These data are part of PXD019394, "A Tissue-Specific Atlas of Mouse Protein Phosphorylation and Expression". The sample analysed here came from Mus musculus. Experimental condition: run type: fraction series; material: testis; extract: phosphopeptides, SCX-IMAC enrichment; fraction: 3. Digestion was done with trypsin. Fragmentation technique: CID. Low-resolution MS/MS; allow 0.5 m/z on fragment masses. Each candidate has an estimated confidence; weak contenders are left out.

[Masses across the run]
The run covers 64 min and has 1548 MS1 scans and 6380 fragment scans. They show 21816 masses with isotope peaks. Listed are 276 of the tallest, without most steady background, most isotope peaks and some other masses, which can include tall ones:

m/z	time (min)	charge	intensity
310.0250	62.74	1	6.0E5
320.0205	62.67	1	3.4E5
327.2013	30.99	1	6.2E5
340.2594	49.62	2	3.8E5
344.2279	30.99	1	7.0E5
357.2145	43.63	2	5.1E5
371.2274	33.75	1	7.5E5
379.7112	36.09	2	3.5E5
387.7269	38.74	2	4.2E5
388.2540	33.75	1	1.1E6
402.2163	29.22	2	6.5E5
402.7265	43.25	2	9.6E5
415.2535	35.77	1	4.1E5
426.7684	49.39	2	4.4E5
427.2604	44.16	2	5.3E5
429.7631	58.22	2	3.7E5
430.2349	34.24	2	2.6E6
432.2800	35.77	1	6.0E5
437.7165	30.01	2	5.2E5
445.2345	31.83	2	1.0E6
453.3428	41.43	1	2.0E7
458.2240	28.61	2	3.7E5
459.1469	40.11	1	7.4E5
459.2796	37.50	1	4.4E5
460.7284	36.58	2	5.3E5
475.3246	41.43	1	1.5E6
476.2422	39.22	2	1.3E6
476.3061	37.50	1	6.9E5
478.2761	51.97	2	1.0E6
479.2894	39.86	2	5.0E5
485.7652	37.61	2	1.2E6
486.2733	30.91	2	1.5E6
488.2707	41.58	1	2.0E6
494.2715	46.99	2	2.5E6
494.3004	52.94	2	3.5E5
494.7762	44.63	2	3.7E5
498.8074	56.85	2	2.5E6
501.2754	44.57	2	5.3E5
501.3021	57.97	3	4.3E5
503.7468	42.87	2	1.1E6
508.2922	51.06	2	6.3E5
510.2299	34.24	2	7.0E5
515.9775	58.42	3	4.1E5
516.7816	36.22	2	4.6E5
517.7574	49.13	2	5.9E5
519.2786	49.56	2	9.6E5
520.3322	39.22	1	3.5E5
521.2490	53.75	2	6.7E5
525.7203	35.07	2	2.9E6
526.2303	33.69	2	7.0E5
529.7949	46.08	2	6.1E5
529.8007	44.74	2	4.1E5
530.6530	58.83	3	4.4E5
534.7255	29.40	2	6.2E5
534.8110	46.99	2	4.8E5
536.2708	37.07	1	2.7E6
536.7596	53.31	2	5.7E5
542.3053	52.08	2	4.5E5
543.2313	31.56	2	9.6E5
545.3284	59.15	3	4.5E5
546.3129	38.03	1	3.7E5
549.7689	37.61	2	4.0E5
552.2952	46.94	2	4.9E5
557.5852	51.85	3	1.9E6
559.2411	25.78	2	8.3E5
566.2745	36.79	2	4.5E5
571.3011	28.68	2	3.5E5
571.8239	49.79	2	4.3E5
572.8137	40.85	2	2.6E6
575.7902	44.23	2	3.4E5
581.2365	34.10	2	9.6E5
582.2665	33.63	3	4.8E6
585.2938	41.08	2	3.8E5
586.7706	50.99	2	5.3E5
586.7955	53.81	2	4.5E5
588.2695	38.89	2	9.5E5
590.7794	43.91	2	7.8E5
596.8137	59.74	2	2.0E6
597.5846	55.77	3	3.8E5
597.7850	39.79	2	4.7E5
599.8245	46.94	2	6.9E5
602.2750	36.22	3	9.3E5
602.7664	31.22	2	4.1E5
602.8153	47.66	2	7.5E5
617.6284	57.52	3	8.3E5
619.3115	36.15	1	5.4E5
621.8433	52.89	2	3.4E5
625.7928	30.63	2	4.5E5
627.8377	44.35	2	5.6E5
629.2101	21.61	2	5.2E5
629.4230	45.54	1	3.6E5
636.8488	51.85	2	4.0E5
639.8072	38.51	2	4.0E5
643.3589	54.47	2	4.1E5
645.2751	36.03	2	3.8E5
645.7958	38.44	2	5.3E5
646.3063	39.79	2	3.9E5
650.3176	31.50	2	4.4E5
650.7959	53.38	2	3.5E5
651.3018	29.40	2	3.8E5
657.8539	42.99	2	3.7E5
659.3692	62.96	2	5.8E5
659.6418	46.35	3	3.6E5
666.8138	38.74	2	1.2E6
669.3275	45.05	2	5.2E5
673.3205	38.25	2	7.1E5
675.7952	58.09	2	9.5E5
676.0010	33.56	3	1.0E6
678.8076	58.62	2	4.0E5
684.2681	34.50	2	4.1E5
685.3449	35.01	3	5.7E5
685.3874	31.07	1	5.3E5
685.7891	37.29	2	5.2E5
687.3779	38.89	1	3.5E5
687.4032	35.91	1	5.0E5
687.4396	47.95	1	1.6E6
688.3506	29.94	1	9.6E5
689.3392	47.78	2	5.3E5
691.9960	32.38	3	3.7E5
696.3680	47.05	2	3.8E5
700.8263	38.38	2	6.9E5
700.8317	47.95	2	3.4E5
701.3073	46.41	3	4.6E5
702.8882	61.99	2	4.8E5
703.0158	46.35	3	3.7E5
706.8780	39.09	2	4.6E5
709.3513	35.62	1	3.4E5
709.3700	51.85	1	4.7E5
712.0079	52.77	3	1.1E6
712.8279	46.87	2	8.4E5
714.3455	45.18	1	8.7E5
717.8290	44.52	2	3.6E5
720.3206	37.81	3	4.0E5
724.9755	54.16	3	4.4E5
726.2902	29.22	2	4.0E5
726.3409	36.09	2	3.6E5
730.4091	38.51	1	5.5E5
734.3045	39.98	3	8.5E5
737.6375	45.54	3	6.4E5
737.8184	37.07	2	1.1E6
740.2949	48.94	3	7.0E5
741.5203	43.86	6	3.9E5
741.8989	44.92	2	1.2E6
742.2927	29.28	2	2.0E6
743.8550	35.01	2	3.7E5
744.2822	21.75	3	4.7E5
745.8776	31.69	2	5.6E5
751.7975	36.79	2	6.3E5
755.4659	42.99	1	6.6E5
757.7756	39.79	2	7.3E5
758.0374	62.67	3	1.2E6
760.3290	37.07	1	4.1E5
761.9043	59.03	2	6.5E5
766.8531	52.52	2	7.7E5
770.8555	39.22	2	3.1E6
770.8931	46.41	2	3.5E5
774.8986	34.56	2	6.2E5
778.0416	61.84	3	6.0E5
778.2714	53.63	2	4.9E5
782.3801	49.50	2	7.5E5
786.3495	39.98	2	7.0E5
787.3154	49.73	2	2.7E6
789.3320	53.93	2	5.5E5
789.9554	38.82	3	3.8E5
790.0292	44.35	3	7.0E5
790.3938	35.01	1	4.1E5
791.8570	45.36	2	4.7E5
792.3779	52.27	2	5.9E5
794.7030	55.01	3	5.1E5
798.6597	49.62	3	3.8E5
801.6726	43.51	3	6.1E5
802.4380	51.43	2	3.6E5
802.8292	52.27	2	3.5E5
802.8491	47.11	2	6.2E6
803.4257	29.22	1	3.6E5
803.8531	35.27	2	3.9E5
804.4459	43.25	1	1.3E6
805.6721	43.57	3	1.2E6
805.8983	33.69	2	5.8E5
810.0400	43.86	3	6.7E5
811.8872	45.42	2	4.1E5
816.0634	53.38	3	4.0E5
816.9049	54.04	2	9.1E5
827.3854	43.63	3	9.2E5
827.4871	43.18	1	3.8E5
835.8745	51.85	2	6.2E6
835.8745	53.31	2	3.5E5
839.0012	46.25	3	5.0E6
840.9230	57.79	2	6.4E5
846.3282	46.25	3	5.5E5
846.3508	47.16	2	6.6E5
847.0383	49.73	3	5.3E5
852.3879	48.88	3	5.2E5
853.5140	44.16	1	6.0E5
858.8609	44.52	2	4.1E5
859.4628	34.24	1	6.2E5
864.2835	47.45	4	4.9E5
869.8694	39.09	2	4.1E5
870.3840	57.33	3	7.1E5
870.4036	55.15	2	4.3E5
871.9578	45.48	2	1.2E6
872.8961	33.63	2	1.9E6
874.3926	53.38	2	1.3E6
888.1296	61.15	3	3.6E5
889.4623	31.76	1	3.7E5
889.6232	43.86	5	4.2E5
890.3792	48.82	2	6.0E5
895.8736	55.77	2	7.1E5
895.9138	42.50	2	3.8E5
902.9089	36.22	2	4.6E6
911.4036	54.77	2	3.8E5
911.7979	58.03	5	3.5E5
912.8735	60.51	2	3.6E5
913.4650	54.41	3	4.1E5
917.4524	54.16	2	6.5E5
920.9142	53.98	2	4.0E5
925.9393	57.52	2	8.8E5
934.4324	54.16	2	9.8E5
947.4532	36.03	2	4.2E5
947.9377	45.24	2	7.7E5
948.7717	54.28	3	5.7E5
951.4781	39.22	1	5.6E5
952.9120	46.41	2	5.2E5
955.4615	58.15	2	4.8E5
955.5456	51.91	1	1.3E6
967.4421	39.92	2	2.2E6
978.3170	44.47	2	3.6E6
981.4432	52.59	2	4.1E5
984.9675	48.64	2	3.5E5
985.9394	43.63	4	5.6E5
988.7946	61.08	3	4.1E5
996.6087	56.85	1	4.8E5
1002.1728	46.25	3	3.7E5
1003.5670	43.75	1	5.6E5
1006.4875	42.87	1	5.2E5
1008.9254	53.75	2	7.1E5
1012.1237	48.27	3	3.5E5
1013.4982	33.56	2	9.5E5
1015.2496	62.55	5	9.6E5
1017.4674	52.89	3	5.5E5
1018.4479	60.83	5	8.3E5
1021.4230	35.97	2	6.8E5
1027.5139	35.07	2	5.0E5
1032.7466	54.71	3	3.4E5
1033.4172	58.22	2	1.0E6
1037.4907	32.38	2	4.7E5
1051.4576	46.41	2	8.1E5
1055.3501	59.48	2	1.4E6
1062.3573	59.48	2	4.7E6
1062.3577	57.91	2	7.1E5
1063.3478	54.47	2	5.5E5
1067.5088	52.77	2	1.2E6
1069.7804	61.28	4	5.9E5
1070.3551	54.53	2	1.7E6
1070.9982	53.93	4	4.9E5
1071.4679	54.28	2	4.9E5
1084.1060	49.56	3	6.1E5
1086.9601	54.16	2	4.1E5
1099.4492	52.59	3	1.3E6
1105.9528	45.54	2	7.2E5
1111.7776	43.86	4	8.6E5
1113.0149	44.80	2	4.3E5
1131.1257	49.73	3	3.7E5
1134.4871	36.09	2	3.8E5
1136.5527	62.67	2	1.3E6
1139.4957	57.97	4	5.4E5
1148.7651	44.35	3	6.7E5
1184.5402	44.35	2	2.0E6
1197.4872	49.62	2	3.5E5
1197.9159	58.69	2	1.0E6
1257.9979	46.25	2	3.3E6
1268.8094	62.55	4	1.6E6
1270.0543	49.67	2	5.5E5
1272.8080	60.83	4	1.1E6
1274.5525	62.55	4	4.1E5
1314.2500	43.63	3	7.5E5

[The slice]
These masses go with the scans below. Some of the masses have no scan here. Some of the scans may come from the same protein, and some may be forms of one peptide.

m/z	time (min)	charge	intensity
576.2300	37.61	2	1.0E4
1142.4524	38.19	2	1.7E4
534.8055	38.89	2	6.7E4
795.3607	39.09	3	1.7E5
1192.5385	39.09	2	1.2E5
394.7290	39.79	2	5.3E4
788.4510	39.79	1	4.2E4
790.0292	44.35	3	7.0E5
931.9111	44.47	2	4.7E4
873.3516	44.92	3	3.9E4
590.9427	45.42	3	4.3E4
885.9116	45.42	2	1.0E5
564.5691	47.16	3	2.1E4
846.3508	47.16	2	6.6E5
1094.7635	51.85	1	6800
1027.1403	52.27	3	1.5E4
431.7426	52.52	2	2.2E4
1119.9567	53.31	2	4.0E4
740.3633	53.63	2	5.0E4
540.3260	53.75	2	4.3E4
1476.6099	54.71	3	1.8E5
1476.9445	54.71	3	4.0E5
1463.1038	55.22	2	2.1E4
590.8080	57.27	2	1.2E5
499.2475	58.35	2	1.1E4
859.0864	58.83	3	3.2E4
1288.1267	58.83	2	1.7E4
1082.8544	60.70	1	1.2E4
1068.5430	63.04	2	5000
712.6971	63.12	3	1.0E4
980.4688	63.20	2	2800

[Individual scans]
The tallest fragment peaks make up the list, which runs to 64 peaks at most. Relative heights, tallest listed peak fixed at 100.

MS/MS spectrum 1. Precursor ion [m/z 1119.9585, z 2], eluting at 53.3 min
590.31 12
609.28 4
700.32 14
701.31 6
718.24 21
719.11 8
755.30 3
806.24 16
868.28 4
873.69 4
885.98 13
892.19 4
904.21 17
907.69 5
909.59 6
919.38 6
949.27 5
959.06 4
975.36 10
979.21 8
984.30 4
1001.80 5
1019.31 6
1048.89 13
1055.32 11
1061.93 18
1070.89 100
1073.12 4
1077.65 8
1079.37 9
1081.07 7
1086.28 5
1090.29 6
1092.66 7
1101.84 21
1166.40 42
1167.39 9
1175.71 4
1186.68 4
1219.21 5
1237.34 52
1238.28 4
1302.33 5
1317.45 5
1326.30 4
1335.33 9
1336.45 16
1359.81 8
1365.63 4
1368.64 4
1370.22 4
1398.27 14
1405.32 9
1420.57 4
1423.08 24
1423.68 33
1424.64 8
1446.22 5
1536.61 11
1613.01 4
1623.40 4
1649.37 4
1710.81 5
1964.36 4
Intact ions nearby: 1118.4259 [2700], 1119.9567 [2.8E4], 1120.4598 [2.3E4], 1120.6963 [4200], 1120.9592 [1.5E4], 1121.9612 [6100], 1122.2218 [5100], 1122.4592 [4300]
Marked peaks: 590.31 = y4 | 806.24 = y6 | 919.38 = y7 | 1079.37 = y8 | 1166.40 = y9 | 1237.34 = y10 | 1336.45 = y11 | 1423.68 = y12 | 1536.61 = y13 | 1710.81 = y15 | 1019.31 = y17^2 | 1073.12 = b10 | 1649.37 = b15 | 718.24 = b7-H3PO4 | 885.98 = b8-NH3 | 904.21 = b9-H3PO4 | 984.30 = b9-H2O | 975.36 = b10-H3PO4 | 1055.32 = b10-H2O | 1302.33 = b12-H2O | 1335.33 = b13-H3PO4 | 1070.89 = p-H3PO4^2 | 1167.39 = y9 13C | 1238.28 = y10 13C | 1424.64 = y12 13C
Match: SNS[+79.9663]C[+57.0215]SSISVASC[+57.0215]ISEWEQK [0.50]; alternatively S[+79.9663]NSC[+57.0215]SSISVASC[+57.0215]ISEWEQK [0.40]; alternatively SNSC[+57.0215]S[+79.9663]SISVASC[+57.0215]ISEWEQK [0.05]
Too few site-determining ions to place the modification firmly.

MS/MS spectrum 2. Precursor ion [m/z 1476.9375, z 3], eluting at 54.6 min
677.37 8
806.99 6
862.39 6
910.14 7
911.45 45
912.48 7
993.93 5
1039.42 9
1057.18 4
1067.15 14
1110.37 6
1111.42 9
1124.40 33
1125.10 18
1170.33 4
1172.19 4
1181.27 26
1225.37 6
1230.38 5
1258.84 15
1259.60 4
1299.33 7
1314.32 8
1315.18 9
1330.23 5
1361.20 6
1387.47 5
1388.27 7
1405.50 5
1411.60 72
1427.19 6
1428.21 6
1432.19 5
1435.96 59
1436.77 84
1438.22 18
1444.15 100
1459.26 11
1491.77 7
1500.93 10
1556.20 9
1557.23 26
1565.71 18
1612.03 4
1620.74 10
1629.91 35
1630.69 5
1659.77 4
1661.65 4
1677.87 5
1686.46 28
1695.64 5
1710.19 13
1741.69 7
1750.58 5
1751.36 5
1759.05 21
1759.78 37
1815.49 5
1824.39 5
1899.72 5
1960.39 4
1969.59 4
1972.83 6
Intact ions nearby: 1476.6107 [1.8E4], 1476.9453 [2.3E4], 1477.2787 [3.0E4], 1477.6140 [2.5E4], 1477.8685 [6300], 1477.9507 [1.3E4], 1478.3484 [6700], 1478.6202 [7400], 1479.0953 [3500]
Marked peaks: 911.45 = y8 | 1039.42 = y9 | 1110.37 = y10 | 1225.37 = y11 | 677.37 = y12^2 | 806.99 = y15^2 | 1741.69 = y16 | 1067.15 = y19^2 | 1124.40 = y20^2 | 1181.27 = y21^2 | 1230.38 = y22^2 | 1258.84 = y23^2 | 1435.96 = y26^2 | 1500.93 = y27^2 | 1565.71 = y28^2 | 1629.91 = y29^2 | 1759.78 = y31^2 | 1824.39 = y32^2 | 910.14 = b7 | 1057.18 = b8 | 1170.33 = b9 | 1299.33 = b10 | 1428.21 = b11 | 1557.23 = b12 | 1659.77 = b28^2 | 1899.72 = b33^2 | 1427.19 = y26-H2O^2 | 1491.77 = y27-H2O^2 | 1556.20 = y28-H2O^2 | 1620.74 = y29-H2O^2 | 1330.23 = b11-H3PO4 | 1459.26 = b12-H3PO4 | 1969.59 = b17-H3PO4 | 1710.19 = b30-H3PO4^2 | 1314.32 = y24-H2O^2 or y24-NH3^2 | 1759.05 = b30^2 or b31-H3PO4^2 | 1444.15 = p-H3PO4^3 | 912.48 = y8 13C
Match: TS[+79.9663]ES[+79.9663]SEEFLEEEPEQGVIDFEDESGDKDAQPALETQPR with an M+1 precursor [0.35]; alternatively TS[+79.9663]ESS[+79.9663]EEFLEEEPEQGVIDFEDESGDKDAQPALETQPR with an M+1 precursor [0.30]; alternatively TSES[+79.9663]S[+79.9663]EEFLEEEPEQGVIDFEDESGDKDAQPALETQPR with an M+1 precursor [0.25]
Too few site-determining ions to place the modification firmly.

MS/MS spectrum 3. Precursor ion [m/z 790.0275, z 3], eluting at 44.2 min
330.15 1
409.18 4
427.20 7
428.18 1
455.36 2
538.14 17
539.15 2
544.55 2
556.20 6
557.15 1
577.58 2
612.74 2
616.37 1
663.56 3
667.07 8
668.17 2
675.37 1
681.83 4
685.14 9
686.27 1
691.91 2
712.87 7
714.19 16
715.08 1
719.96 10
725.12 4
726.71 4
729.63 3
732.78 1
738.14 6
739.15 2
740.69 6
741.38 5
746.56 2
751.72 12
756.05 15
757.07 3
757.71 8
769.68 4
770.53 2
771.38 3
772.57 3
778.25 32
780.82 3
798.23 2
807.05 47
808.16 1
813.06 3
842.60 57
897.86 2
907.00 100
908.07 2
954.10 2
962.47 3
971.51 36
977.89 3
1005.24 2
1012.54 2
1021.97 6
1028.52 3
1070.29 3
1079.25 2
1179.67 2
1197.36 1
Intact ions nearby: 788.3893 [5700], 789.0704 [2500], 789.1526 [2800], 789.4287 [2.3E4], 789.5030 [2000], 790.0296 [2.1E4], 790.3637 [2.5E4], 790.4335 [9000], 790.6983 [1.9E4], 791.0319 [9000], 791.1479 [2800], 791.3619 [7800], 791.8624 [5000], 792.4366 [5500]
Marked peaks: 612.74 = y12^2 | 712.87 = y14^2 | 778.25 = y15^2 | 807.05 = y16^2 | 842.60 = y17^2 | 907.00 = y18^2 | 971.51 = y19^2 | 1021.97 = y20^2 | 719.96 = y21^3 | 427.20 = b4 | 556.20 = b5 | 685.14 = b6 | 756.05 = b7 | 714.19 = y21-H2O^3 | 538.14 = b5-H2O | 738.14 = b7-H2O | 428.18 = b4 13C | 539.15 = b5-H2O 13C | 557.15 = b5 13C | 686.27 = b6 13C | 739.15 = b7-H2O 13C | 757.07 = b7 13C
Match: [-17.0265]-QVDTEEAGMVTAATASNVKAS[+79.9663]PK [0.75]; alternatively [-17.0265]-QVDTEEAGMVTAATAS[+79.9663]NVKASPK [0.15]; alternatively [-17.0265]-QVDTEEAGMVTAAT[+79.9663]ASNVKASPK [0.05]
Too few site-determining ions to place the modification firmly.

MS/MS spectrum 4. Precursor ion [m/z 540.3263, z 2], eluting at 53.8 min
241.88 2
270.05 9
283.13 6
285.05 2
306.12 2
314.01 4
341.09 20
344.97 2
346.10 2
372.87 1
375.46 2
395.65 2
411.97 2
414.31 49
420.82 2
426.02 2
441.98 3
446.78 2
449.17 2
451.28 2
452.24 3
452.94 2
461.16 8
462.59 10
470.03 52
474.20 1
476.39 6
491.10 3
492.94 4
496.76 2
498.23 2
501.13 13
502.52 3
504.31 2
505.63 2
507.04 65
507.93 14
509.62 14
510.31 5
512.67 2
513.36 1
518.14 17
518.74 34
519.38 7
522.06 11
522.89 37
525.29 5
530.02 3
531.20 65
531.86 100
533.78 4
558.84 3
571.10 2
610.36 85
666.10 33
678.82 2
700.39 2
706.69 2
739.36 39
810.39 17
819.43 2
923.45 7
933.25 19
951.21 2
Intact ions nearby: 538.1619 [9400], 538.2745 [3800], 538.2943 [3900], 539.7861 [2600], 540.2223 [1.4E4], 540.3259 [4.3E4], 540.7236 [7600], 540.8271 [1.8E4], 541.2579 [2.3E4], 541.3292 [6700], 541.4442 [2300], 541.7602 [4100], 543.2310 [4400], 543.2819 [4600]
Marked peaks: none
Match: no peptide assigned

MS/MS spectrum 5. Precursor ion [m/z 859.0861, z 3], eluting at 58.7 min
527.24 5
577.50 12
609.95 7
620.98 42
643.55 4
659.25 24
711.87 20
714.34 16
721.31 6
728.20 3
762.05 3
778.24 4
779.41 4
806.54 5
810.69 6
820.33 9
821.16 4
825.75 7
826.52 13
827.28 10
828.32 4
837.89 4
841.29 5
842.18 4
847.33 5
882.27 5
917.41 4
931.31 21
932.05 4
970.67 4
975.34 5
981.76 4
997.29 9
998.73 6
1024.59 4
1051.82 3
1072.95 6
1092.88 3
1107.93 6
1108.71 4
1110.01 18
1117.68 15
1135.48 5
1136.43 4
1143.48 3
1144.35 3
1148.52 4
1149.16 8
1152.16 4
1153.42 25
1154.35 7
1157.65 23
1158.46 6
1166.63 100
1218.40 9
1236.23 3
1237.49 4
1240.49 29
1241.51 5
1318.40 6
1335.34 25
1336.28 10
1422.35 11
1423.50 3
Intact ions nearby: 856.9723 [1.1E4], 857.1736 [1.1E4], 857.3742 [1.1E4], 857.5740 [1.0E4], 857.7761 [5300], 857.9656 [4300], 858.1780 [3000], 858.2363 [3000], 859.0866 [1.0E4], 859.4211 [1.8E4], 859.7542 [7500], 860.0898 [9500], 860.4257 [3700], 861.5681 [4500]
Marked peaks: 714.34 = y6 | 1153.42 = y10 | 577.50 = y10^2 | 1240.49 = y11 | 620.98 = y11^2 | 778.24 = b7 | 1335.34 = b12 | 1422.35 = b13 | 931.31 = b17^2 | 1110.01 = b20^2 | 1166.63 = b21^2 | 779.41 = b8-H3PO4 | 1218.40 = b11-H2O | 1237.49 = b12-H3PO4 | 659.25 = b12-H2O^2 | 975.34 = b18-H3PO4^2 | 1117.68 = b21-H3PO4^2 | 1157.65 = b21-H2O^2 | 711.87 = b13^2 or y13-H2O^2 | 826.52 = p-H3PO4^3 | 1154.35 = y10 13C | 1241.51 = y11 13C | 1336.28 = b12 13C | 1423.50 = b13 13C
Match: VLNLS[+79.9663]NGVEETVSPENVWNGIPK [0.90]

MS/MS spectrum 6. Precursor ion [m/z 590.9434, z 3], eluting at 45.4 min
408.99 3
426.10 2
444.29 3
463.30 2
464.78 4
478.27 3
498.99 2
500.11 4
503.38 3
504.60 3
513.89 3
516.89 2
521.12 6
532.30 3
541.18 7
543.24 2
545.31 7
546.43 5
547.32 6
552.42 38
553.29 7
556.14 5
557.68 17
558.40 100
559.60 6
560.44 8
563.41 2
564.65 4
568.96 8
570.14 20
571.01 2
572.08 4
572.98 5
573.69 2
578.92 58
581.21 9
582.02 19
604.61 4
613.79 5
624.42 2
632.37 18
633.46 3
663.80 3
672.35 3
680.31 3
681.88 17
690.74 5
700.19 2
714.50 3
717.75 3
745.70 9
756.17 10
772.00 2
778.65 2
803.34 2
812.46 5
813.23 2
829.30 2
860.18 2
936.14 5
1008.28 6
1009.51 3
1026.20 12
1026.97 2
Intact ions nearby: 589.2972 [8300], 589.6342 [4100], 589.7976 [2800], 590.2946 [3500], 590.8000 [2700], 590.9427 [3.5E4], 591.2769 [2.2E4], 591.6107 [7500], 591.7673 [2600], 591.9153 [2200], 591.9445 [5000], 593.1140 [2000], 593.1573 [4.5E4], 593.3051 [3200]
Marked peaks: 444.29 = y4 | 545.31 = y5 | 632.37 = y6 | 516.89 = y10^2 | 581.21 = y11^2 | 624.42 = y12^2 | 681.88 = y13^2 | 408.99 = b4 | 1026.20 = b10 | 570.14 = b11^2 | 756.17 = b15^2 | 426.10 = b5-H3PO4 | 464.78 = b10-H3PO4^2 | 564.65 = b12-H3PO4^2 | 745.70 = y15^2 or y7 | 558.40 = p-H3PO4^3 | 633.46 = y6 13C
Match: [+42.0106]-AS[+79.9663]GADSKGDDLSTAILK [0.99]

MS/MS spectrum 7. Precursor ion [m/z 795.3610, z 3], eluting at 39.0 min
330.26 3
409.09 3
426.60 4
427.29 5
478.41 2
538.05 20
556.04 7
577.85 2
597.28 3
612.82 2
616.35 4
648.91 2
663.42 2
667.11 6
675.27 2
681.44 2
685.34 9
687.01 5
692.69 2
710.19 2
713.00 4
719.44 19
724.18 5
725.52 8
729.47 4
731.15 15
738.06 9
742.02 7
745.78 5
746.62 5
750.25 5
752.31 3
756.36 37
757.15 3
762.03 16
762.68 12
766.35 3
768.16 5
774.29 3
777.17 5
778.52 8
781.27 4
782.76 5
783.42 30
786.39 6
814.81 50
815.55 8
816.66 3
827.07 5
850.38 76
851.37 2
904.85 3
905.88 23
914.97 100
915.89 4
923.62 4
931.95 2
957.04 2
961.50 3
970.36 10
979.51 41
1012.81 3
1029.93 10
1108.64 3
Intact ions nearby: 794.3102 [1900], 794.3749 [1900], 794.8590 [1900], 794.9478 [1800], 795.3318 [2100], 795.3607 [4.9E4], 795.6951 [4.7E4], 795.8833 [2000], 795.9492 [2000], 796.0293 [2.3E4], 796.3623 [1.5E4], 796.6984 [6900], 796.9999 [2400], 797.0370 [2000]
Marked peaks: 612.82 = y12^2 | 663.42 = y13^2 | 713.00 = y14^2 | 786.39 = y15^2 | 814.81 = y16^2 | 850.38 = y17^2 | 914.97 = y18^2 | 979.51 = y19^2 | 1029.93 = y20^2 | 427.29 = b4 | 685.34 = b6 | 756.36 = b7 | 616.35 = b12^2 | 738.06 = b15^2 | 905.88 = y18-H2O^2 | 725.52 = y7-H3PO4 or y21^3 | 762.68 = p-H3PO4^3
Match: [-17.0265]-QVDTEEAGM[+15.9949]VTAATASNVKAS[+79.9663]PK [0.80]; alternatively [-17.0265]-QVDTEEAGM[+15.9949]VTAATAS[+79.9663]NVKASPK [0.05]
Too few site-determining ions to place the modification firmly.

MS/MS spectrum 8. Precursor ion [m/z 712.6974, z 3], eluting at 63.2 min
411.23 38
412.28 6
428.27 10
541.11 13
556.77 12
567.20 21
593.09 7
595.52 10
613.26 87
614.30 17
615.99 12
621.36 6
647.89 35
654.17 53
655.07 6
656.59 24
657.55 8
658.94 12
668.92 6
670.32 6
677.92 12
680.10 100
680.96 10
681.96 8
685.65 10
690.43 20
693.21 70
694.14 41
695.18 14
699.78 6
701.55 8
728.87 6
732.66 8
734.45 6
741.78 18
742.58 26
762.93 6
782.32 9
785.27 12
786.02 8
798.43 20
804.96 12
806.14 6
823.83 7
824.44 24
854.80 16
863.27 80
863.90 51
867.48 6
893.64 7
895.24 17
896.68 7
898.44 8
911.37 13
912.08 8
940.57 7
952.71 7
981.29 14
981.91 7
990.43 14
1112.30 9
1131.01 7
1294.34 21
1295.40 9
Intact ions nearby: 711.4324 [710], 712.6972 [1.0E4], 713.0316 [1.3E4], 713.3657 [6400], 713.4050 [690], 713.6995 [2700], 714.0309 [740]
Marked peaks: 411.23 = y3 | 567.20 = y5 | 654.17 = y6 | 824.44 = y8 | 911.37 = y9 | 621.36 = y12^2 | 677.92 = y13^2 | 798.43 = y15^2 | 990.43 = y19^2 | 428.27 = b5 | 541.11 = b6 | 782.32 = b8 | 1112.30 = b11 | 556.77 = b11^2 | 656.59 = b13^2 | 785.27 = b16^2 | 863.27 = b18^2 | 668.92 = y13-H2O^2 | 647.89 = b13-H2O^2 | 804.96 = b17-H2O^2 | 867.48 = a9 | 613.26 = b12^2 or y7-H3PO4 | 693.21 = y7-H2O or y14-H3PO4^2 | 741.78 = y14^2 or b15^2 | 680.10 = p-H3PO4^3 | 655.07 = y6 13C
Match: GVGDVLLQLGC[+57.0215]ISLGSGVS[+79.9663]PK [0.98]

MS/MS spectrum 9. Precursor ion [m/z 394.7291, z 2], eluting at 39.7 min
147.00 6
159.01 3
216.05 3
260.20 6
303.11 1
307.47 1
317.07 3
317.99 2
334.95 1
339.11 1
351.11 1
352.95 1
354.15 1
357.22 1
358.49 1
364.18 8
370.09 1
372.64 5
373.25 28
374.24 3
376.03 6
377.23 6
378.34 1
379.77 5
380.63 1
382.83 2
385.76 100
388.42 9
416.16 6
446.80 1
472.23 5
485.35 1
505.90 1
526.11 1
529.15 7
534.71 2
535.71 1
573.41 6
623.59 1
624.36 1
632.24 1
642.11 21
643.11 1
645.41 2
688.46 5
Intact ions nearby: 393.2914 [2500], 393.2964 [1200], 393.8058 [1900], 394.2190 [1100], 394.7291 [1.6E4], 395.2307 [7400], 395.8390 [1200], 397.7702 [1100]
Marked peaks: 147.00 = y1 | 260.20 = y2 | 373.25 = y3 | 472.23 = y4 | 573.41 = y5 | 688.46 = y6 | 216.05 = b2 | 317.07 = b3 | 416.16 = b4 | 529.15 = b5 | 385.76 = p-H2O^2 | 374.24 = y3 13C
Match: [+43.0058]-GDTVLLK [0.85]

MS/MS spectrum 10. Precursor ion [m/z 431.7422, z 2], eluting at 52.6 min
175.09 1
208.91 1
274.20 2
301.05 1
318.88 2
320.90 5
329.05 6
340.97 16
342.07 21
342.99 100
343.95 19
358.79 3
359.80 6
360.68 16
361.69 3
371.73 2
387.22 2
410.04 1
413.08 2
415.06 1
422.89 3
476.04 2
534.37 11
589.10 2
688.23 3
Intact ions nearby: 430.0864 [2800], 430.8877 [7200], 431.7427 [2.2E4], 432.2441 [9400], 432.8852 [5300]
Marked peaks: 175.09 = y1 | 387.22 = y3 | 534.37 = y4 | 329.05 = b3 | 589.10 = b5 | 688.23 = b6 | 422.89 = p-H2O^2
Match: [+43.0058]-GDIFLVR [0.35]

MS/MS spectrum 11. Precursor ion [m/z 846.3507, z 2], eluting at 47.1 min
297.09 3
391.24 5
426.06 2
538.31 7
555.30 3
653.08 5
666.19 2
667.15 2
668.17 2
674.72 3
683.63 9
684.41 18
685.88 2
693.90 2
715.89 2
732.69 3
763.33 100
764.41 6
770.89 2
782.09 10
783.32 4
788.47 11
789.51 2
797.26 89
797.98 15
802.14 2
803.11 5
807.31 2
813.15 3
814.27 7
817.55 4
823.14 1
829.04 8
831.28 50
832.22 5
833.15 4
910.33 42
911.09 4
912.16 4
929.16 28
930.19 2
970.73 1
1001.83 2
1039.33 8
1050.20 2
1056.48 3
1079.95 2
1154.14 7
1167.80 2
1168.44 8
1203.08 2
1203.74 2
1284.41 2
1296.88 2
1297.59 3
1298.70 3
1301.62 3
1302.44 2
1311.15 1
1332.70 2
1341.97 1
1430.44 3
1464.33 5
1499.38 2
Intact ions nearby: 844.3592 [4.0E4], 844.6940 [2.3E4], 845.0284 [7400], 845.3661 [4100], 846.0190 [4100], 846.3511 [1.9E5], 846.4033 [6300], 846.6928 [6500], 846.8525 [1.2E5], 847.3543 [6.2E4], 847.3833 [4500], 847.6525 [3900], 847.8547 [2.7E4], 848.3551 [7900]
Marked peaks: 391.24 = y3 | 538.31 = y4 | 666.19 = y5 | 763.33 = y6 | 910.33 = y7 | 1039.33 = y8 | 1168.44 = y9 | 1297.59 = y10 | 1464.33 = y11 | 732.69 = y11^2 | 653.08 = b5 | 782.09 = b6 | 929.16 = b7 | 1430.44 = b11 | 683.63 = y11-H3PO4^2 | 297.09 = b3-H3PO4 | 426.06 = b4-H3PO4 | 555.30 = b5-H3PO4 | 831.28 = b7-H3PO4 | 912.16 = b7-NH3 | 1056.48 = b9-H3PO4 | 797.26 = p-H3PO4^2 | 764.41 = y6 13C | 832.22 = b7-H3PO4 13C | 930.19 = b7 13C | 1298.70 = y10 13C
Match: NLS[+79.9663]EEEFPQFESR [0.99]

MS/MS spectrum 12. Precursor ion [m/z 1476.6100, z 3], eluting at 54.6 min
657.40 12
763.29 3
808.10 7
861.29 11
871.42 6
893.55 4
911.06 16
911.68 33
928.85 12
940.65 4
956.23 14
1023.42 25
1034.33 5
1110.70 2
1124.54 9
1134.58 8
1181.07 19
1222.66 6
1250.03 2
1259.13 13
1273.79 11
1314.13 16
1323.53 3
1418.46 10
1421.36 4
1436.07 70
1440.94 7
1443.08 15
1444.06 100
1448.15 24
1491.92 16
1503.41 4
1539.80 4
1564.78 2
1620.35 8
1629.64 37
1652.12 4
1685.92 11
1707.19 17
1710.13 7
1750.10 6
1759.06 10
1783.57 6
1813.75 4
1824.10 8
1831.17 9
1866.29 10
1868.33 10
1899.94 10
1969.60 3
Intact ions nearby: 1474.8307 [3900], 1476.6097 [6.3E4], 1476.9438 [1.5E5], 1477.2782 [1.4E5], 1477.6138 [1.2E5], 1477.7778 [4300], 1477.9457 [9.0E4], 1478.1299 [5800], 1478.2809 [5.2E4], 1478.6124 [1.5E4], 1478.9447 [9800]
Marked peaks: 911.68 = y8 | 1110.70 = y10 | 871.42 = y16^2 | 928.85 = y17^2 | 1124.54 = y20^2 | 1181.07 = y21^2 | 1259.13 = y23^2 | 1323.53 = y24^2 | 1436.07 = y26^2 | 1629.64 = y29^2 | 1783.57 = b14 | 956.23 = b15^2 | 1034.33 = b17^2 | 1899.94 = b33^2 | 893.55 = y8-H2O | 1250.03 = y23-H2O^2 | 1314.13 = y24-H2O^2 | 1491.92 = y27-H2O^2 | 1813.75 = b15-H3PO4 | 1969.60 = b17-H3PO4 | 1710.13 = b30-H3PO4^2 | 1750.10 = b30-H2O^2 | 1443.08 = y37^3 or b24-H2O^2 | 1759.06 = b30^2 or b31-H3PO4^2 | 1444.06 = p-H3PO4^3
Match: TS[+79.9663]ES[+79.9663]SEEFLEEEPEQGVIDFEDESGDKDAQPALETQPR [0.25]; alternatively TS[+79.9663]ESS[+79.9663]EEFLEEEPEQGVIDFEDESGDKDAQPALETQPR [0.20]; alternatively TSES[+79.9663]S[+79.9663]EEFLEEEPEQGVIDFEDESGDKDAQPALETQPR [0.20]; alternatively T[+79.9663]SES[+79.9663]SEEFLEEEPEQGVIDFEDESGDKDAQPALETQPR [0.05]
Too few site-determining ions to place the modification firmly.

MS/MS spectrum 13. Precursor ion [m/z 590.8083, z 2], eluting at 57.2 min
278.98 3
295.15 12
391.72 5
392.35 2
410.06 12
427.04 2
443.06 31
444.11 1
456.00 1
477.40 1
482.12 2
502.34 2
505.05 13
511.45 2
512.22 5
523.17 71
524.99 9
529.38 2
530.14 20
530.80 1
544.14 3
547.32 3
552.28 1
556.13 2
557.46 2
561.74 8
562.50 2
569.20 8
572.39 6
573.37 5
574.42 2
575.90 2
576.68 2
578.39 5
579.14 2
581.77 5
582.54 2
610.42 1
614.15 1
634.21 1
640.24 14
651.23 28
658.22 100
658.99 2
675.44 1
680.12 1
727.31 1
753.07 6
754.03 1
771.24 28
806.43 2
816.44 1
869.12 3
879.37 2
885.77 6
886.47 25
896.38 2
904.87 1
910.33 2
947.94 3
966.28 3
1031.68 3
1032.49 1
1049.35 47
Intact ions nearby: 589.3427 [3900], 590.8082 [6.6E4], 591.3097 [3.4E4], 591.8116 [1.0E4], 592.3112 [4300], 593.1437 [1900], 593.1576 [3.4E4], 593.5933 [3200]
Marked peaks: none
Match: none found

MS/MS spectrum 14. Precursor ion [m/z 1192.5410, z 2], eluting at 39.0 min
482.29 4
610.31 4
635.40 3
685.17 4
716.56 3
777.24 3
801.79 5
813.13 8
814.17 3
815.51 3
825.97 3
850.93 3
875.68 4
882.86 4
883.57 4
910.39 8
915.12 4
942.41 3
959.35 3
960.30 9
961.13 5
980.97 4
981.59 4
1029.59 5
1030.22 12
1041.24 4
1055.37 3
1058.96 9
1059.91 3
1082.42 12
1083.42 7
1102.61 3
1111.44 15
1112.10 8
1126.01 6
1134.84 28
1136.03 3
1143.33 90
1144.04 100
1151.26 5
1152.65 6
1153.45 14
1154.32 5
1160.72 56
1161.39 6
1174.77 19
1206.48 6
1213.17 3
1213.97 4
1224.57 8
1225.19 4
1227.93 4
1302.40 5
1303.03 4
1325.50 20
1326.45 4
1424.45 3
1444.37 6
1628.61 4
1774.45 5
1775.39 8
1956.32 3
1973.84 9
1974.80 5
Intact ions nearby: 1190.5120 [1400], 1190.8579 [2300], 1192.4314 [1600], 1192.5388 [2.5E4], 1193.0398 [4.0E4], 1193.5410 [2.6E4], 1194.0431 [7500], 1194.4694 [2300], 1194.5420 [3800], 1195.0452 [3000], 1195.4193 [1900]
Marked peaks: 610.31 = y5 | 910.39 = y8 | 1082.42 = y10 | 1153.45 = y11 | 1224.57 = y12 | 1325.50 = y13 | 1628.61 = y16 | 1030.22 = y20^2 | 685.17 = b6 | 813.13 = b8 | 960.30 = b9 | 1302.40 = b13 | 1973.84 = b20 | 1055.37 = y11-H3PO4 | 1206.48 = y12-H2O | 980.97 = y20-H3PO4^2 | 942.41 = b9-H2O | 1041.24 = b10-H2O | 1144.04 = p-H3PO4^2 | 814.17 = b8 13C | 961.13 = b9 13C | 1083.42 = y10 13C | 1154.32 = y11 13C | 1326.45 = y13 13C | 1974.80 = b20 13C
Match: [-17.0265]-QVDTEEAGM[+15.9949]VTAATASNVKAS[+79.9663]PK [0.98]

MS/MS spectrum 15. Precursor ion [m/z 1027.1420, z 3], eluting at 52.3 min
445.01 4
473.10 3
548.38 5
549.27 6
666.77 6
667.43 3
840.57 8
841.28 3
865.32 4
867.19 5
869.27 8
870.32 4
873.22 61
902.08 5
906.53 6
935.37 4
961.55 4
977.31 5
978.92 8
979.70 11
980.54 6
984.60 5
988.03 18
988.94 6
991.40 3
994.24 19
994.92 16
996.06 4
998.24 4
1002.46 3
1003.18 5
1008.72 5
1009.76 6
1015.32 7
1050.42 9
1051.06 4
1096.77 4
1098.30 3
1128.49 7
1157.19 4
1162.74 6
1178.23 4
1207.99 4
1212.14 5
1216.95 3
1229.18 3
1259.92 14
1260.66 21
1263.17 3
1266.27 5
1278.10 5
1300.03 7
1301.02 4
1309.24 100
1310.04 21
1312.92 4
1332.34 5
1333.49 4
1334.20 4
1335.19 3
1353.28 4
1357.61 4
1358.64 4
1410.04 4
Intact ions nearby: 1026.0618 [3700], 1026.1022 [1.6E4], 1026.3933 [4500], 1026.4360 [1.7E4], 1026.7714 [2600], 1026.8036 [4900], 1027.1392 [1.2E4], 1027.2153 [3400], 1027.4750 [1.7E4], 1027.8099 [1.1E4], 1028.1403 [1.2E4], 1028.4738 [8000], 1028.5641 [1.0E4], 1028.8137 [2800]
Marked peaks: 979.70 = y17^2 | 1128.49 = y20^2 | 1260.66 = y22^2 | 1309.24 = y23^2 | 873.22 = y23^3 | 840.57 = y23-H3PO4^3 or y22^3 | 994.92 = p-H3PO4^3
Match: YLSVPPS[+79.9663]PSISESRS[+79.9663]PPEGDTTLFLSR [0.45]; alternatively YLSVPPS[+79.9663]PSISESRSPPEGDTTLFLS[+79.9663]R [0.15]; alternatively YLSVPPS[+79.9663]PSISES[+79.9663]RSPPEGDTTLFLSR [0.10]; alternatively YLSVPPS[+79.9663]PSIS[+79.9663]ESRSPPEGDTTLFLSR [0.10]
Too few site-determining ions to place the modification firmly.

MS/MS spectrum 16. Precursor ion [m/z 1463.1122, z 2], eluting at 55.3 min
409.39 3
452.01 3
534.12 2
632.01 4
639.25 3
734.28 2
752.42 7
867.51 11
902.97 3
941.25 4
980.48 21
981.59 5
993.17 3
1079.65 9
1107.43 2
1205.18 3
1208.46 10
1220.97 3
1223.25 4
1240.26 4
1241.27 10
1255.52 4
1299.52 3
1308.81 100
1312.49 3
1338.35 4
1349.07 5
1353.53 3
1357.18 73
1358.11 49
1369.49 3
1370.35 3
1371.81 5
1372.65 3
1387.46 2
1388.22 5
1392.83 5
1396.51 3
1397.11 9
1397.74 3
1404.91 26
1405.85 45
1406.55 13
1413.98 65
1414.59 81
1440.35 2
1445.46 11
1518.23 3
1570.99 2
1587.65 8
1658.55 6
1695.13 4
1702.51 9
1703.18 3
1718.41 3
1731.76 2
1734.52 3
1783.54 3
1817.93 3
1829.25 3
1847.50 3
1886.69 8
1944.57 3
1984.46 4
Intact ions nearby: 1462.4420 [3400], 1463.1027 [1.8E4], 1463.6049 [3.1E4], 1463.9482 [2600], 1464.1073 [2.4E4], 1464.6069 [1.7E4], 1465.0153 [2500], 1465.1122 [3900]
Marked peaks: 409.39 = y3 | 639.25 = y5 | 752.42 = y6 | 867.51 = y7 | 980.48 = y8 | 1079.65 = y9 | 1208.46 = y10 | 1371.81 = y11 | 1587.65 = y13 | 1702.51 = y14 | 1817.93 = y15 | 993.17 = y16^2 | 1405.85 = y23^2 | 534.12 = b5 | 941.25 = b8 | 1223.25 = b10 | 1338.35 = b11 | 1353.53 = y11-H2O | 1886.69 = y16-H3PO4 | 1357.18 = y23-H3PO4^2 | 1397.11 = y23-H2O^2 | 1369.49 = b12-H3PO4 | 1308.81 = y22-H3PO4^2 or y21^2 | 1414.59 = p-H3PO4^2 | 981.59 = y8 13C | 1370.35 = b12-H3PO4 13C | 1372.65 = y11 13C
Match: NPPPQDYES[+79.9663]DDESYEVLDLTEYAR [0.80]; alternatively NPPPQDYESDDES[+79.9663]YEVLDLTEYAR [0.10]
Too few site-determining ions to place the modification firmly.

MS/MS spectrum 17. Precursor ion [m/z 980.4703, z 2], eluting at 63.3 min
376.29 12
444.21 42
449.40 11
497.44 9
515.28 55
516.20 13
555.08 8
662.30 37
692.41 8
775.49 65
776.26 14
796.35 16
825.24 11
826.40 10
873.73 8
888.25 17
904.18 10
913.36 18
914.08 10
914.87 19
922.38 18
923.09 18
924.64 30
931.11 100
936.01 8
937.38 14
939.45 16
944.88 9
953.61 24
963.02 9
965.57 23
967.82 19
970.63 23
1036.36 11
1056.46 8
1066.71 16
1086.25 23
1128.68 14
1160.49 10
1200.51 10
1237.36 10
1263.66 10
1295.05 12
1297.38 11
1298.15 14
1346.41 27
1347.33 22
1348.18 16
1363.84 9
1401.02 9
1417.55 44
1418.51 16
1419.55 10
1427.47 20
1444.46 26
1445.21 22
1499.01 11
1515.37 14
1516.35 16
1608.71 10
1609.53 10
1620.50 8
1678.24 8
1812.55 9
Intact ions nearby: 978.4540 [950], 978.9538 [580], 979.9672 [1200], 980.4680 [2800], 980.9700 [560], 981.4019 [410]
Marked peaks: 444.21 = y4 | 515.28 = y5 | 662.30 = y6 | 775.49 = y7 | 922.38 = y8 | 1036.36 = y9 | 1263.66 = y11 | 923.09 = b8 | 1297.38 = b11 | 1444.46 = b12 | 1515.37 = b13 | 1812.55 = b16 | 825.24 = b8-H3PO4 | 939.45 = b9-H3PO4 | 1086.25 = b10-H3PO4 | 1346.41 = b12-H3PO4 | 1427.47 = b12-NH3 | 1417.55 = b13-H3PO4 | 931.11 = p-H3PO4^2 | 516.20 = y5 13C | 1347.33 = b12-H3PO4 13C | 1418.51 = b13-H3PO4 13C
Match: S[+79.9663]LADDNNLNFLFAPLSK with an M+1 precursor [0.99]

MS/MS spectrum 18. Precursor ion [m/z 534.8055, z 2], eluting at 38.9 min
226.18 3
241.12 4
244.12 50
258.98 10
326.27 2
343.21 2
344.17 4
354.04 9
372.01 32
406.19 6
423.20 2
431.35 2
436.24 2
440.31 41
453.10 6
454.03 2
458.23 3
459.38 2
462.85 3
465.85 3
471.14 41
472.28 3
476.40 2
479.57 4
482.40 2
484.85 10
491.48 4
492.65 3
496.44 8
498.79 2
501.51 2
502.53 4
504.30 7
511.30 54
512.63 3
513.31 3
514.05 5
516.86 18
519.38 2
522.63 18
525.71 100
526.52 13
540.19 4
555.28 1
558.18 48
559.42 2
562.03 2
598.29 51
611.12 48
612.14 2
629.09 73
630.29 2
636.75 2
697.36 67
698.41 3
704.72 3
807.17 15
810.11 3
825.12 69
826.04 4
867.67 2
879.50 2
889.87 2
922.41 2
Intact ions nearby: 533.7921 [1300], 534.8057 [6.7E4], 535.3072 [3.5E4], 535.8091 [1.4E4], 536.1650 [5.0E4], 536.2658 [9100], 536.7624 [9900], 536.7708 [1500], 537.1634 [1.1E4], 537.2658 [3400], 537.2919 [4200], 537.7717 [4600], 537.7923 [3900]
Marked peaks: none
Match: no reliable match

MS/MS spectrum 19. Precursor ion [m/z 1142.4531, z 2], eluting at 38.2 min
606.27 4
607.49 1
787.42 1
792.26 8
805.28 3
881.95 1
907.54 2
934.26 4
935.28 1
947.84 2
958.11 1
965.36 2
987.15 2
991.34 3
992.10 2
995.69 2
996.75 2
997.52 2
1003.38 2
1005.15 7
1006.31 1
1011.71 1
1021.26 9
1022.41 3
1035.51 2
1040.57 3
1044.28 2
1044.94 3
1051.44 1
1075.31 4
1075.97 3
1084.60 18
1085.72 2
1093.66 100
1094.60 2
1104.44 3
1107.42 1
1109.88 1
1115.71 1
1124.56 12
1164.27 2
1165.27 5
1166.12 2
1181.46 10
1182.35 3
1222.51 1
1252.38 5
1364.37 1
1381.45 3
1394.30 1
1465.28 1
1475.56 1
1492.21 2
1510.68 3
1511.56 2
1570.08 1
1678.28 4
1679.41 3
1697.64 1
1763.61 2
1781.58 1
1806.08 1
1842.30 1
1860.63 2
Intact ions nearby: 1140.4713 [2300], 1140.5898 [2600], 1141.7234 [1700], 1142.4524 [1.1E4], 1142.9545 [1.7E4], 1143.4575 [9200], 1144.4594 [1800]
Marked peaks: 606.27 = y6 | 792.26 = y8 | 1021.26 = y11 | 1181.46 = y12 | 1252.38 = y13 | 1381.45 = y14 | 1510.68 = y15 | 996.75 = y19^2 | 1040.57 = y20^2 | 1492.21 = b14 | 1678.28 = b16 | 1164.27 = y12-NH3 | 991.34 = y20-H3PO4^2 | 805.28 = b8-H3PO4 | 934.26 = b9-H3PO4 | 1005.15 = b10-H3PO4 | 1165.27 = b11-H3PO4 | 1394.30 = b14-H3PO4 | 1075.31 = a10 | 1093.66 = p-H3PO4^2 | 935.28 = b9-H3PO4 13C | 1006.31 = b10-H3PO4 13C | 1022.41 = y11 13C | 1166.12 = b11-H3PO4 13C | 1182.35 = y12 13C | 1511.56 = y15 13C | 1679.41 = b16 13C
Match: GFSS[+79.9663]VSEEEAC[+57.0215]GGDADSLSTAK [0.60]; alternatively GFSSVS[+79.9663]EEEAC[+57.0215]GGDADSLSTAK [0.35]; alternatively GFS[+79.9663]SVSEEEAC[+57.0215]GGDADSLSTAK [0.05]
Too few site-determining ions to place the modification firmly.

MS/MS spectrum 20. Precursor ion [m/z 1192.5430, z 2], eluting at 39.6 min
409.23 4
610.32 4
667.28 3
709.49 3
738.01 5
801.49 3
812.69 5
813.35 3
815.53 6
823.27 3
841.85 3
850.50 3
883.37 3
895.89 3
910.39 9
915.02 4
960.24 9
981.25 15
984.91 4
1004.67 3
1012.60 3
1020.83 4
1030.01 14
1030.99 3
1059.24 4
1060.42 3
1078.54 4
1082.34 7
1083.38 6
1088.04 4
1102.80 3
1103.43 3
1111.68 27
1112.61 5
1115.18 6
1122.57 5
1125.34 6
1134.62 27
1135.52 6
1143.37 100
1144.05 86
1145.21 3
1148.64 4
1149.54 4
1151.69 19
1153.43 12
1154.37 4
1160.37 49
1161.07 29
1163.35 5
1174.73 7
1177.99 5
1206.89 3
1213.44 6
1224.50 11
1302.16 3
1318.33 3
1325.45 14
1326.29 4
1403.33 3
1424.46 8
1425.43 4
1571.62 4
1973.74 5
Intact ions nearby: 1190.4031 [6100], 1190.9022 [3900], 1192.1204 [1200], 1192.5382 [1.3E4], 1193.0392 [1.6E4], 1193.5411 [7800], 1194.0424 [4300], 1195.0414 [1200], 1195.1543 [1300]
The same precursor as scan 14. Shared peaks include that scan's b20, y5, y8, y10, y11, y12, y13 and y20^2.
Marked peaks: 610.32 = y5 | 709.49 = y6 | 823.27 = y7 | 910.39 = y8 | 981.25 = y9 | 1082.34 = y10 | 1153.43 = y11 | 1224.50 = y12 | 1325.45 = y13 | 1424.46 = y14 | 1571.62 = y15 | 850.50 = y17^2 | 915.02 = y18^2 | 1030.01 = y20^2 | 813.35 = b8 | 960.24 = b9 | 1059.24 = b10 | 1160.37 = b11 | 1403.33 = b14 | 1973.74 = b20 | 883.37 = y9-H3PO4 | 801.49 = y17-H3PO4^2 | 409.23 = b4-H2O | 667.28 = b6-H2O | 1213.44 = b12-H2O | 1143.37 = p-H3PO4^2 | 1060.42 = b10 13C | 1083.38 = y10 13C | 1154.37 = y11 13C | 1326.29 = y13 13C | 1425.43 = y14 13C
Match: [-17.0265]-QVDTEEAGM[+15.9949]VTAATASNVKAS[+79.9663]PK [0.98]

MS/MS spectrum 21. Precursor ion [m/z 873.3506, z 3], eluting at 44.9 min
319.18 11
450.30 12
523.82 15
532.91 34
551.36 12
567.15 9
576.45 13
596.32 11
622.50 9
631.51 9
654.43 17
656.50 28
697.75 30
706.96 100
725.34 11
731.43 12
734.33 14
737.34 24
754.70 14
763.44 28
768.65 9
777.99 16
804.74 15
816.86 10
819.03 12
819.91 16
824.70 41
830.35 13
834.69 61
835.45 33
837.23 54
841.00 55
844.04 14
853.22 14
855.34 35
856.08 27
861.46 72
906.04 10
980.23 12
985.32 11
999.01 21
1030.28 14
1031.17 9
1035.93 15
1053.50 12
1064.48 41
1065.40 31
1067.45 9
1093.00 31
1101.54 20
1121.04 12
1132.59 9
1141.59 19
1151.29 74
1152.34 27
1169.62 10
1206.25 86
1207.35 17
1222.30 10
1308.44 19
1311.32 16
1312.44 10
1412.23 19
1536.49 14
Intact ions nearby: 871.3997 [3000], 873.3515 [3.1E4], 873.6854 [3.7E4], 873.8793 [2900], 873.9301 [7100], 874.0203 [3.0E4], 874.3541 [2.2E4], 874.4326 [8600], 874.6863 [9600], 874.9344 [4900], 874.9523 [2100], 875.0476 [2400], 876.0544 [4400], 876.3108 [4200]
Marked peaks: 319.18 = y3 | 737.34 = y7 | 1064.48 = y10 | 1151.29 = y11 | 576.45 = y11^2 | 1311.32 = y12 | 656.50 = y12^2 | 1412.23 = y13 | 706.96 = y13^2 | 763.44 = y14^2 | 819.91 = y15^2 | 980.23 = b8 | 1093.00 = b9 | 1206.25 = b10 | 654.43 = b11^2 | 734.33 = b12^2 | 777.99 = b13^2 | 999.01 = b17^2 | 1222.30 = b22^2 | 768.65 = b13-H2O^2 | 985.32 = b18-H3PO4^2 | 1035.93 = b19-H3PO4^2 | 1101.54 = b20-H3PO4^2 | 841.00 = p-H3PO4^3 | 1065.40 = y10 13C | 1152.34 = y11 13C | 1207.35 = b10 13C | 1312.44 = y12 13C
Match: SLS[+79.9663]KSDS[+79.9663]DLLTC[+57.0215]SPTEDATMGSR [0.30]; alternatively SLS[+79.9663]KS[+79.9663]DSDLLTC[+57.0215]SPTEDATMGSR [0.25]; alternatively S[+79.9663]LSKSDS[+79.9663]DLLTC[+57.0215]SPTEDATMGSR [0.15]; alternatively SLSKS[+79.9663]DS[+79.9663]DLLTC[+57.0215]SPTEDATMGSR [0.15]
Too few site-determining ions to place the modification firmly.

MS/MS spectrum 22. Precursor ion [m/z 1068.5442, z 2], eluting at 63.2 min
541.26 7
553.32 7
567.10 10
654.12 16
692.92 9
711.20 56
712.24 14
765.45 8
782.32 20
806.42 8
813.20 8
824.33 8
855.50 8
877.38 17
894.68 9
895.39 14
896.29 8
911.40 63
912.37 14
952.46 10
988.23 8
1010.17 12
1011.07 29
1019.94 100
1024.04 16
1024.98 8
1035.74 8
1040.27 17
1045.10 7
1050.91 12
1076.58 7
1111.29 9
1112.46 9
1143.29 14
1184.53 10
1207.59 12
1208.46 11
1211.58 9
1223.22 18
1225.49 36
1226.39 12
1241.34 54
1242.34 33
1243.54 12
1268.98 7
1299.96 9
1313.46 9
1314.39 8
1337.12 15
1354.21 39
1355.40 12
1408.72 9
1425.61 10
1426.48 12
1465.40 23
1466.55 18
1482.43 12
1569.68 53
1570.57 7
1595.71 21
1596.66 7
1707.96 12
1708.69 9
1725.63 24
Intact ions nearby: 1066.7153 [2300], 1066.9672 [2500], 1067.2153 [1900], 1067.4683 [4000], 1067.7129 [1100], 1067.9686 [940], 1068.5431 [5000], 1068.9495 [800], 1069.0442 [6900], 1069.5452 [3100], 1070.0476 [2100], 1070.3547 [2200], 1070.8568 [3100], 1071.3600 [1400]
Same neutral mass as scan 8, at another charge and at about the same time. The peaks in common include that scan's b6, b8, y5, y8 and y9.
Marked peaks: 567.10 = y5 | 711.20 = y7 | 824.33 = y8 | 911.40 = y9 | 1184.53 = y11 | 1241.34 = y12 | 1354.21 = y13 | 1482.43 = y14 | 1595.71 = y15 | 1708.69 = y16 | 541.26 = b6 | 782.32 = b8 | 895.39 = b9 | 952.46 = b10 | 1225.49 = b12 | 1425.61 = b14 | 1569.68 = b16 | 1725.63 = b18 | 813.20 = y9-H3PO4 | 1143.29 = y12-H3PO4 | 855.50 = y17-H3PO4^2 | 765.45 = b8-NH3 | 877.38 = b9-H2O | 1207.59 = b12-H2O | 1408.72 = b14-NH3 | 654.12 = y6 or b7 | 1019.94 = p-H3PO4^2 | 712.24 = y7 13C | 896.29 = b9 13C | 912.37 = y9 13C | 1226.39 = b12 13C | 1242.34 = y12 13C | 1355.40 = y13 13C | 1570.57 = b16 13C | 1596.66 = y15 13C
Match: GVGDVLLQLGC[+57.0215]ISLGSGVS[+79.9663]PK [0.98]

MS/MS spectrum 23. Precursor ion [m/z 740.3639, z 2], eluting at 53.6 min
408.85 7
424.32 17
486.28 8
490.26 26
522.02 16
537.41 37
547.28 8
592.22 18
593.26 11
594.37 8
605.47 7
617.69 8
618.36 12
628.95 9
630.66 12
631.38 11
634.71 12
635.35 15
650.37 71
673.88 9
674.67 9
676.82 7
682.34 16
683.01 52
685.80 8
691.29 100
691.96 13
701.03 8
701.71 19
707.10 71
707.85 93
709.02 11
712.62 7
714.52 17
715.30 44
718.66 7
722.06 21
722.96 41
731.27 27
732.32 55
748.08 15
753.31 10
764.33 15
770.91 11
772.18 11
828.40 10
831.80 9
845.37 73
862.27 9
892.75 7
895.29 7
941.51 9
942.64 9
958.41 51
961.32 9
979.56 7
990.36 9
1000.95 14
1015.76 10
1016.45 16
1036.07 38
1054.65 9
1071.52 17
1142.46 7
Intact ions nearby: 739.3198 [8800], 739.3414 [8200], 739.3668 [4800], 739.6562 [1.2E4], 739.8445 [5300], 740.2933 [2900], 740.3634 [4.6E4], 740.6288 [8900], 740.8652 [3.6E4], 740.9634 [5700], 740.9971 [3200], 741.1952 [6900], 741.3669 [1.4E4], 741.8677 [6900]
Marked peaks: 490.26 = y5 | 618.36 = y6 | 732.32 = y7 | 845.37 = y8 | 958.41 = y9 | 1071.52 = y10 | 1142.46 = y11 | 635.35 = b6 | 862.27 = b8 | 990.36 = b9 | 715.30 = y7-NH3 | 537.41 = b6-H3PO4 | 650.37 = b7-H3PO4 | 764.33 = b8-H3PO4 | 691.29 = p-H3PO4^2 | 731.27 = p-H2O^2
Match: GIS[+79.9663]ALLLNQGNGDK [0.99]

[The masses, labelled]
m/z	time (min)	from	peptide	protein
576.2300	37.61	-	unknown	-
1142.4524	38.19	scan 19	GFSS[+79.9663]VSEEEAC[+57.0215]GGDADSLSTAK (site uncertain)	Tdrd6
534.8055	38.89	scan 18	unknown	-
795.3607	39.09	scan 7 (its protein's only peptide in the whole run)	[-17.0265]-QVDTEEAGM[+15.9949]VTAATASNVKAS[+79.9663]PK (site uncertain)	Psip1 (rests on one peptide)
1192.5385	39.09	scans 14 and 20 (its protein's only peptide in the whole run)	[-17.0265]-QVDTEEAGM[+15.9949]VTAATASNVKAS[+79.9663]PK	Psip1 (rests on one peptide)
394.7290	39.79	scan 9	[+43.0058]-GDTVLLK	Vcp (or a close relative)
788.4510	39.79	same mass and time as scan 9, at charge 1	[+43.0058]-GDTVLLK	Vcp (or a close relative)
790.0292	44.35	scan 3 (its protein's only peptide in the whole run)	[-17.0265]-QVDTEEAGMVTAATASNVKAS[+79.9663]PK (site uncertain)	Psip1 (rests on one peptide)
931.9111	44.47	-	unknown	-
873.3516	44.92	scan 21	SLS[+79.9663]KSDS[+79.9663]DLLTC[+57.0215]SPTEDATMGSR (only a guess)	Anks1a, if the peptide is right
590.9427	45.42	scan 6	[+42.0106]-AS[+79.9663]GADSKGDDLSTAILK	Vcp
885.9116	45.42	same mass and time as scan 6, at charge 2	[+42.0106]-AS[+79.9663]GADSKGDDLSTAILK	Vcp
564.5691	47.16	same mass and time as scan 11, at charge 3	NLS[+79.9663]EEEFPQFESR	Tdrd6
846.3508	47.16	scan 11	NLS[+79.9663]EEEFPQFESR	Tdrd6
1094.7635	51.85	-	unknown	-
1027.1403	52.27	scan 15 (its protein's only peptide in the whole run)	YLSVPPS[+79.9663]PSISESRS[+79.9663]PPEGDTTLFLSR (only a guess)	Dido1, if the peptide is right (rests on one peptide)
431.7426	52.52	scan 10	[+43.0058]-GDIFLVR (only a guess)	Vcp, if the peptide is right
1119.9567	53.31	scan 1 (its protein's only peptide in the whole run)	SNS[+79.9663]C[+57.0215]SSISVASC[+57.0215]ISEWEQK (site uncertain)	Kif23 (rests on one peptide)
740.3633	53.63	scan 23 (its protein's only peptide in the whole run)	GIS[+79.9663]ALLLNQGNGDK	Slc8a2 (rests on one peptide)
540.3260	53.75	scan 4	unknown	-
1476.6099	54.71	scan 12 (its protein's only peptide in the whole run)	TS[+79.9663]ES[+79.9663]SEEFLEEEPEQGVIDFEDESGDKDAQPALETQPR (only a guess)	Fam169a, if the peptide is right (rests on one peptide)
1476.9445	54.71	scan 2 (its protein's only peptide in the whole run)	TS[+79.9663]ES[+79.9663]SEEFLEEEPEQGVIDFEDESGDKDAQPALETQPR with an M+1 precursor (site uncertain)	Fam169a (rests on one peptide)
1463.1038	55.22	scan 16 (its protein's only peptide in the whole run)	NPPPQDYES[+79.9663]DDESYEVLDLTEYAR (site uncertain)	Fundc1 (rests on one peptide)
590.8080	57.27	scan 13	unknown	-
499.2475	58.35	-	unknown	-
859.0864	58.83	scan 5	VLNLS[+79.9663]NGVEETVSPENVWNGIPK	Tdrd6
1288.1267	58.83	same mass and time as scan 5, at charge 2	VLNLS[+79.9663]NGVEETVSPENVWNGIPK	Tdrd6
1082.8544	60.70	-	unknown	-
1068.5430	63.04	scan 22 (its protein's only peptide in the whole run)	GVGDVLLQLGC[+57.0215]ISLGSGVS[+79.9663]PK	Enkd1 (rests on one peptide)
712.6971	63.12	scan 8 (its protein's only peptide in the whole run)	GVGDVLLQLGC[+57.0215]ISLGSGVS[+79.9663]PK	Enkd1 (rests on one peptide)
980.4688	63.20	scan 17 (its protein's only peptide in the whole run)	S[+79.9663]LADDNNLNFLFAPLSK with an M+1 precursor	Ccnyl1 (rests on one peptide)

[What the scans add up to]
- Scans 5, 11 and 19: 3 peptides of Tudor domain-containing protein 6 (Tdrd6, P61407). These scans cover residues 1978-1990, 2059-2081 and 2110-2131 of its 2134 residues.
- Scans 6 and 9: 2 peptides of Transitional endoplasmic reticulum ATPase (Vcp, Q01853). These scans cover residues 2-18 and 54-60 of its 806 residues. 1 of the peptides could also come from a close relative. Scan 10 may belong here too.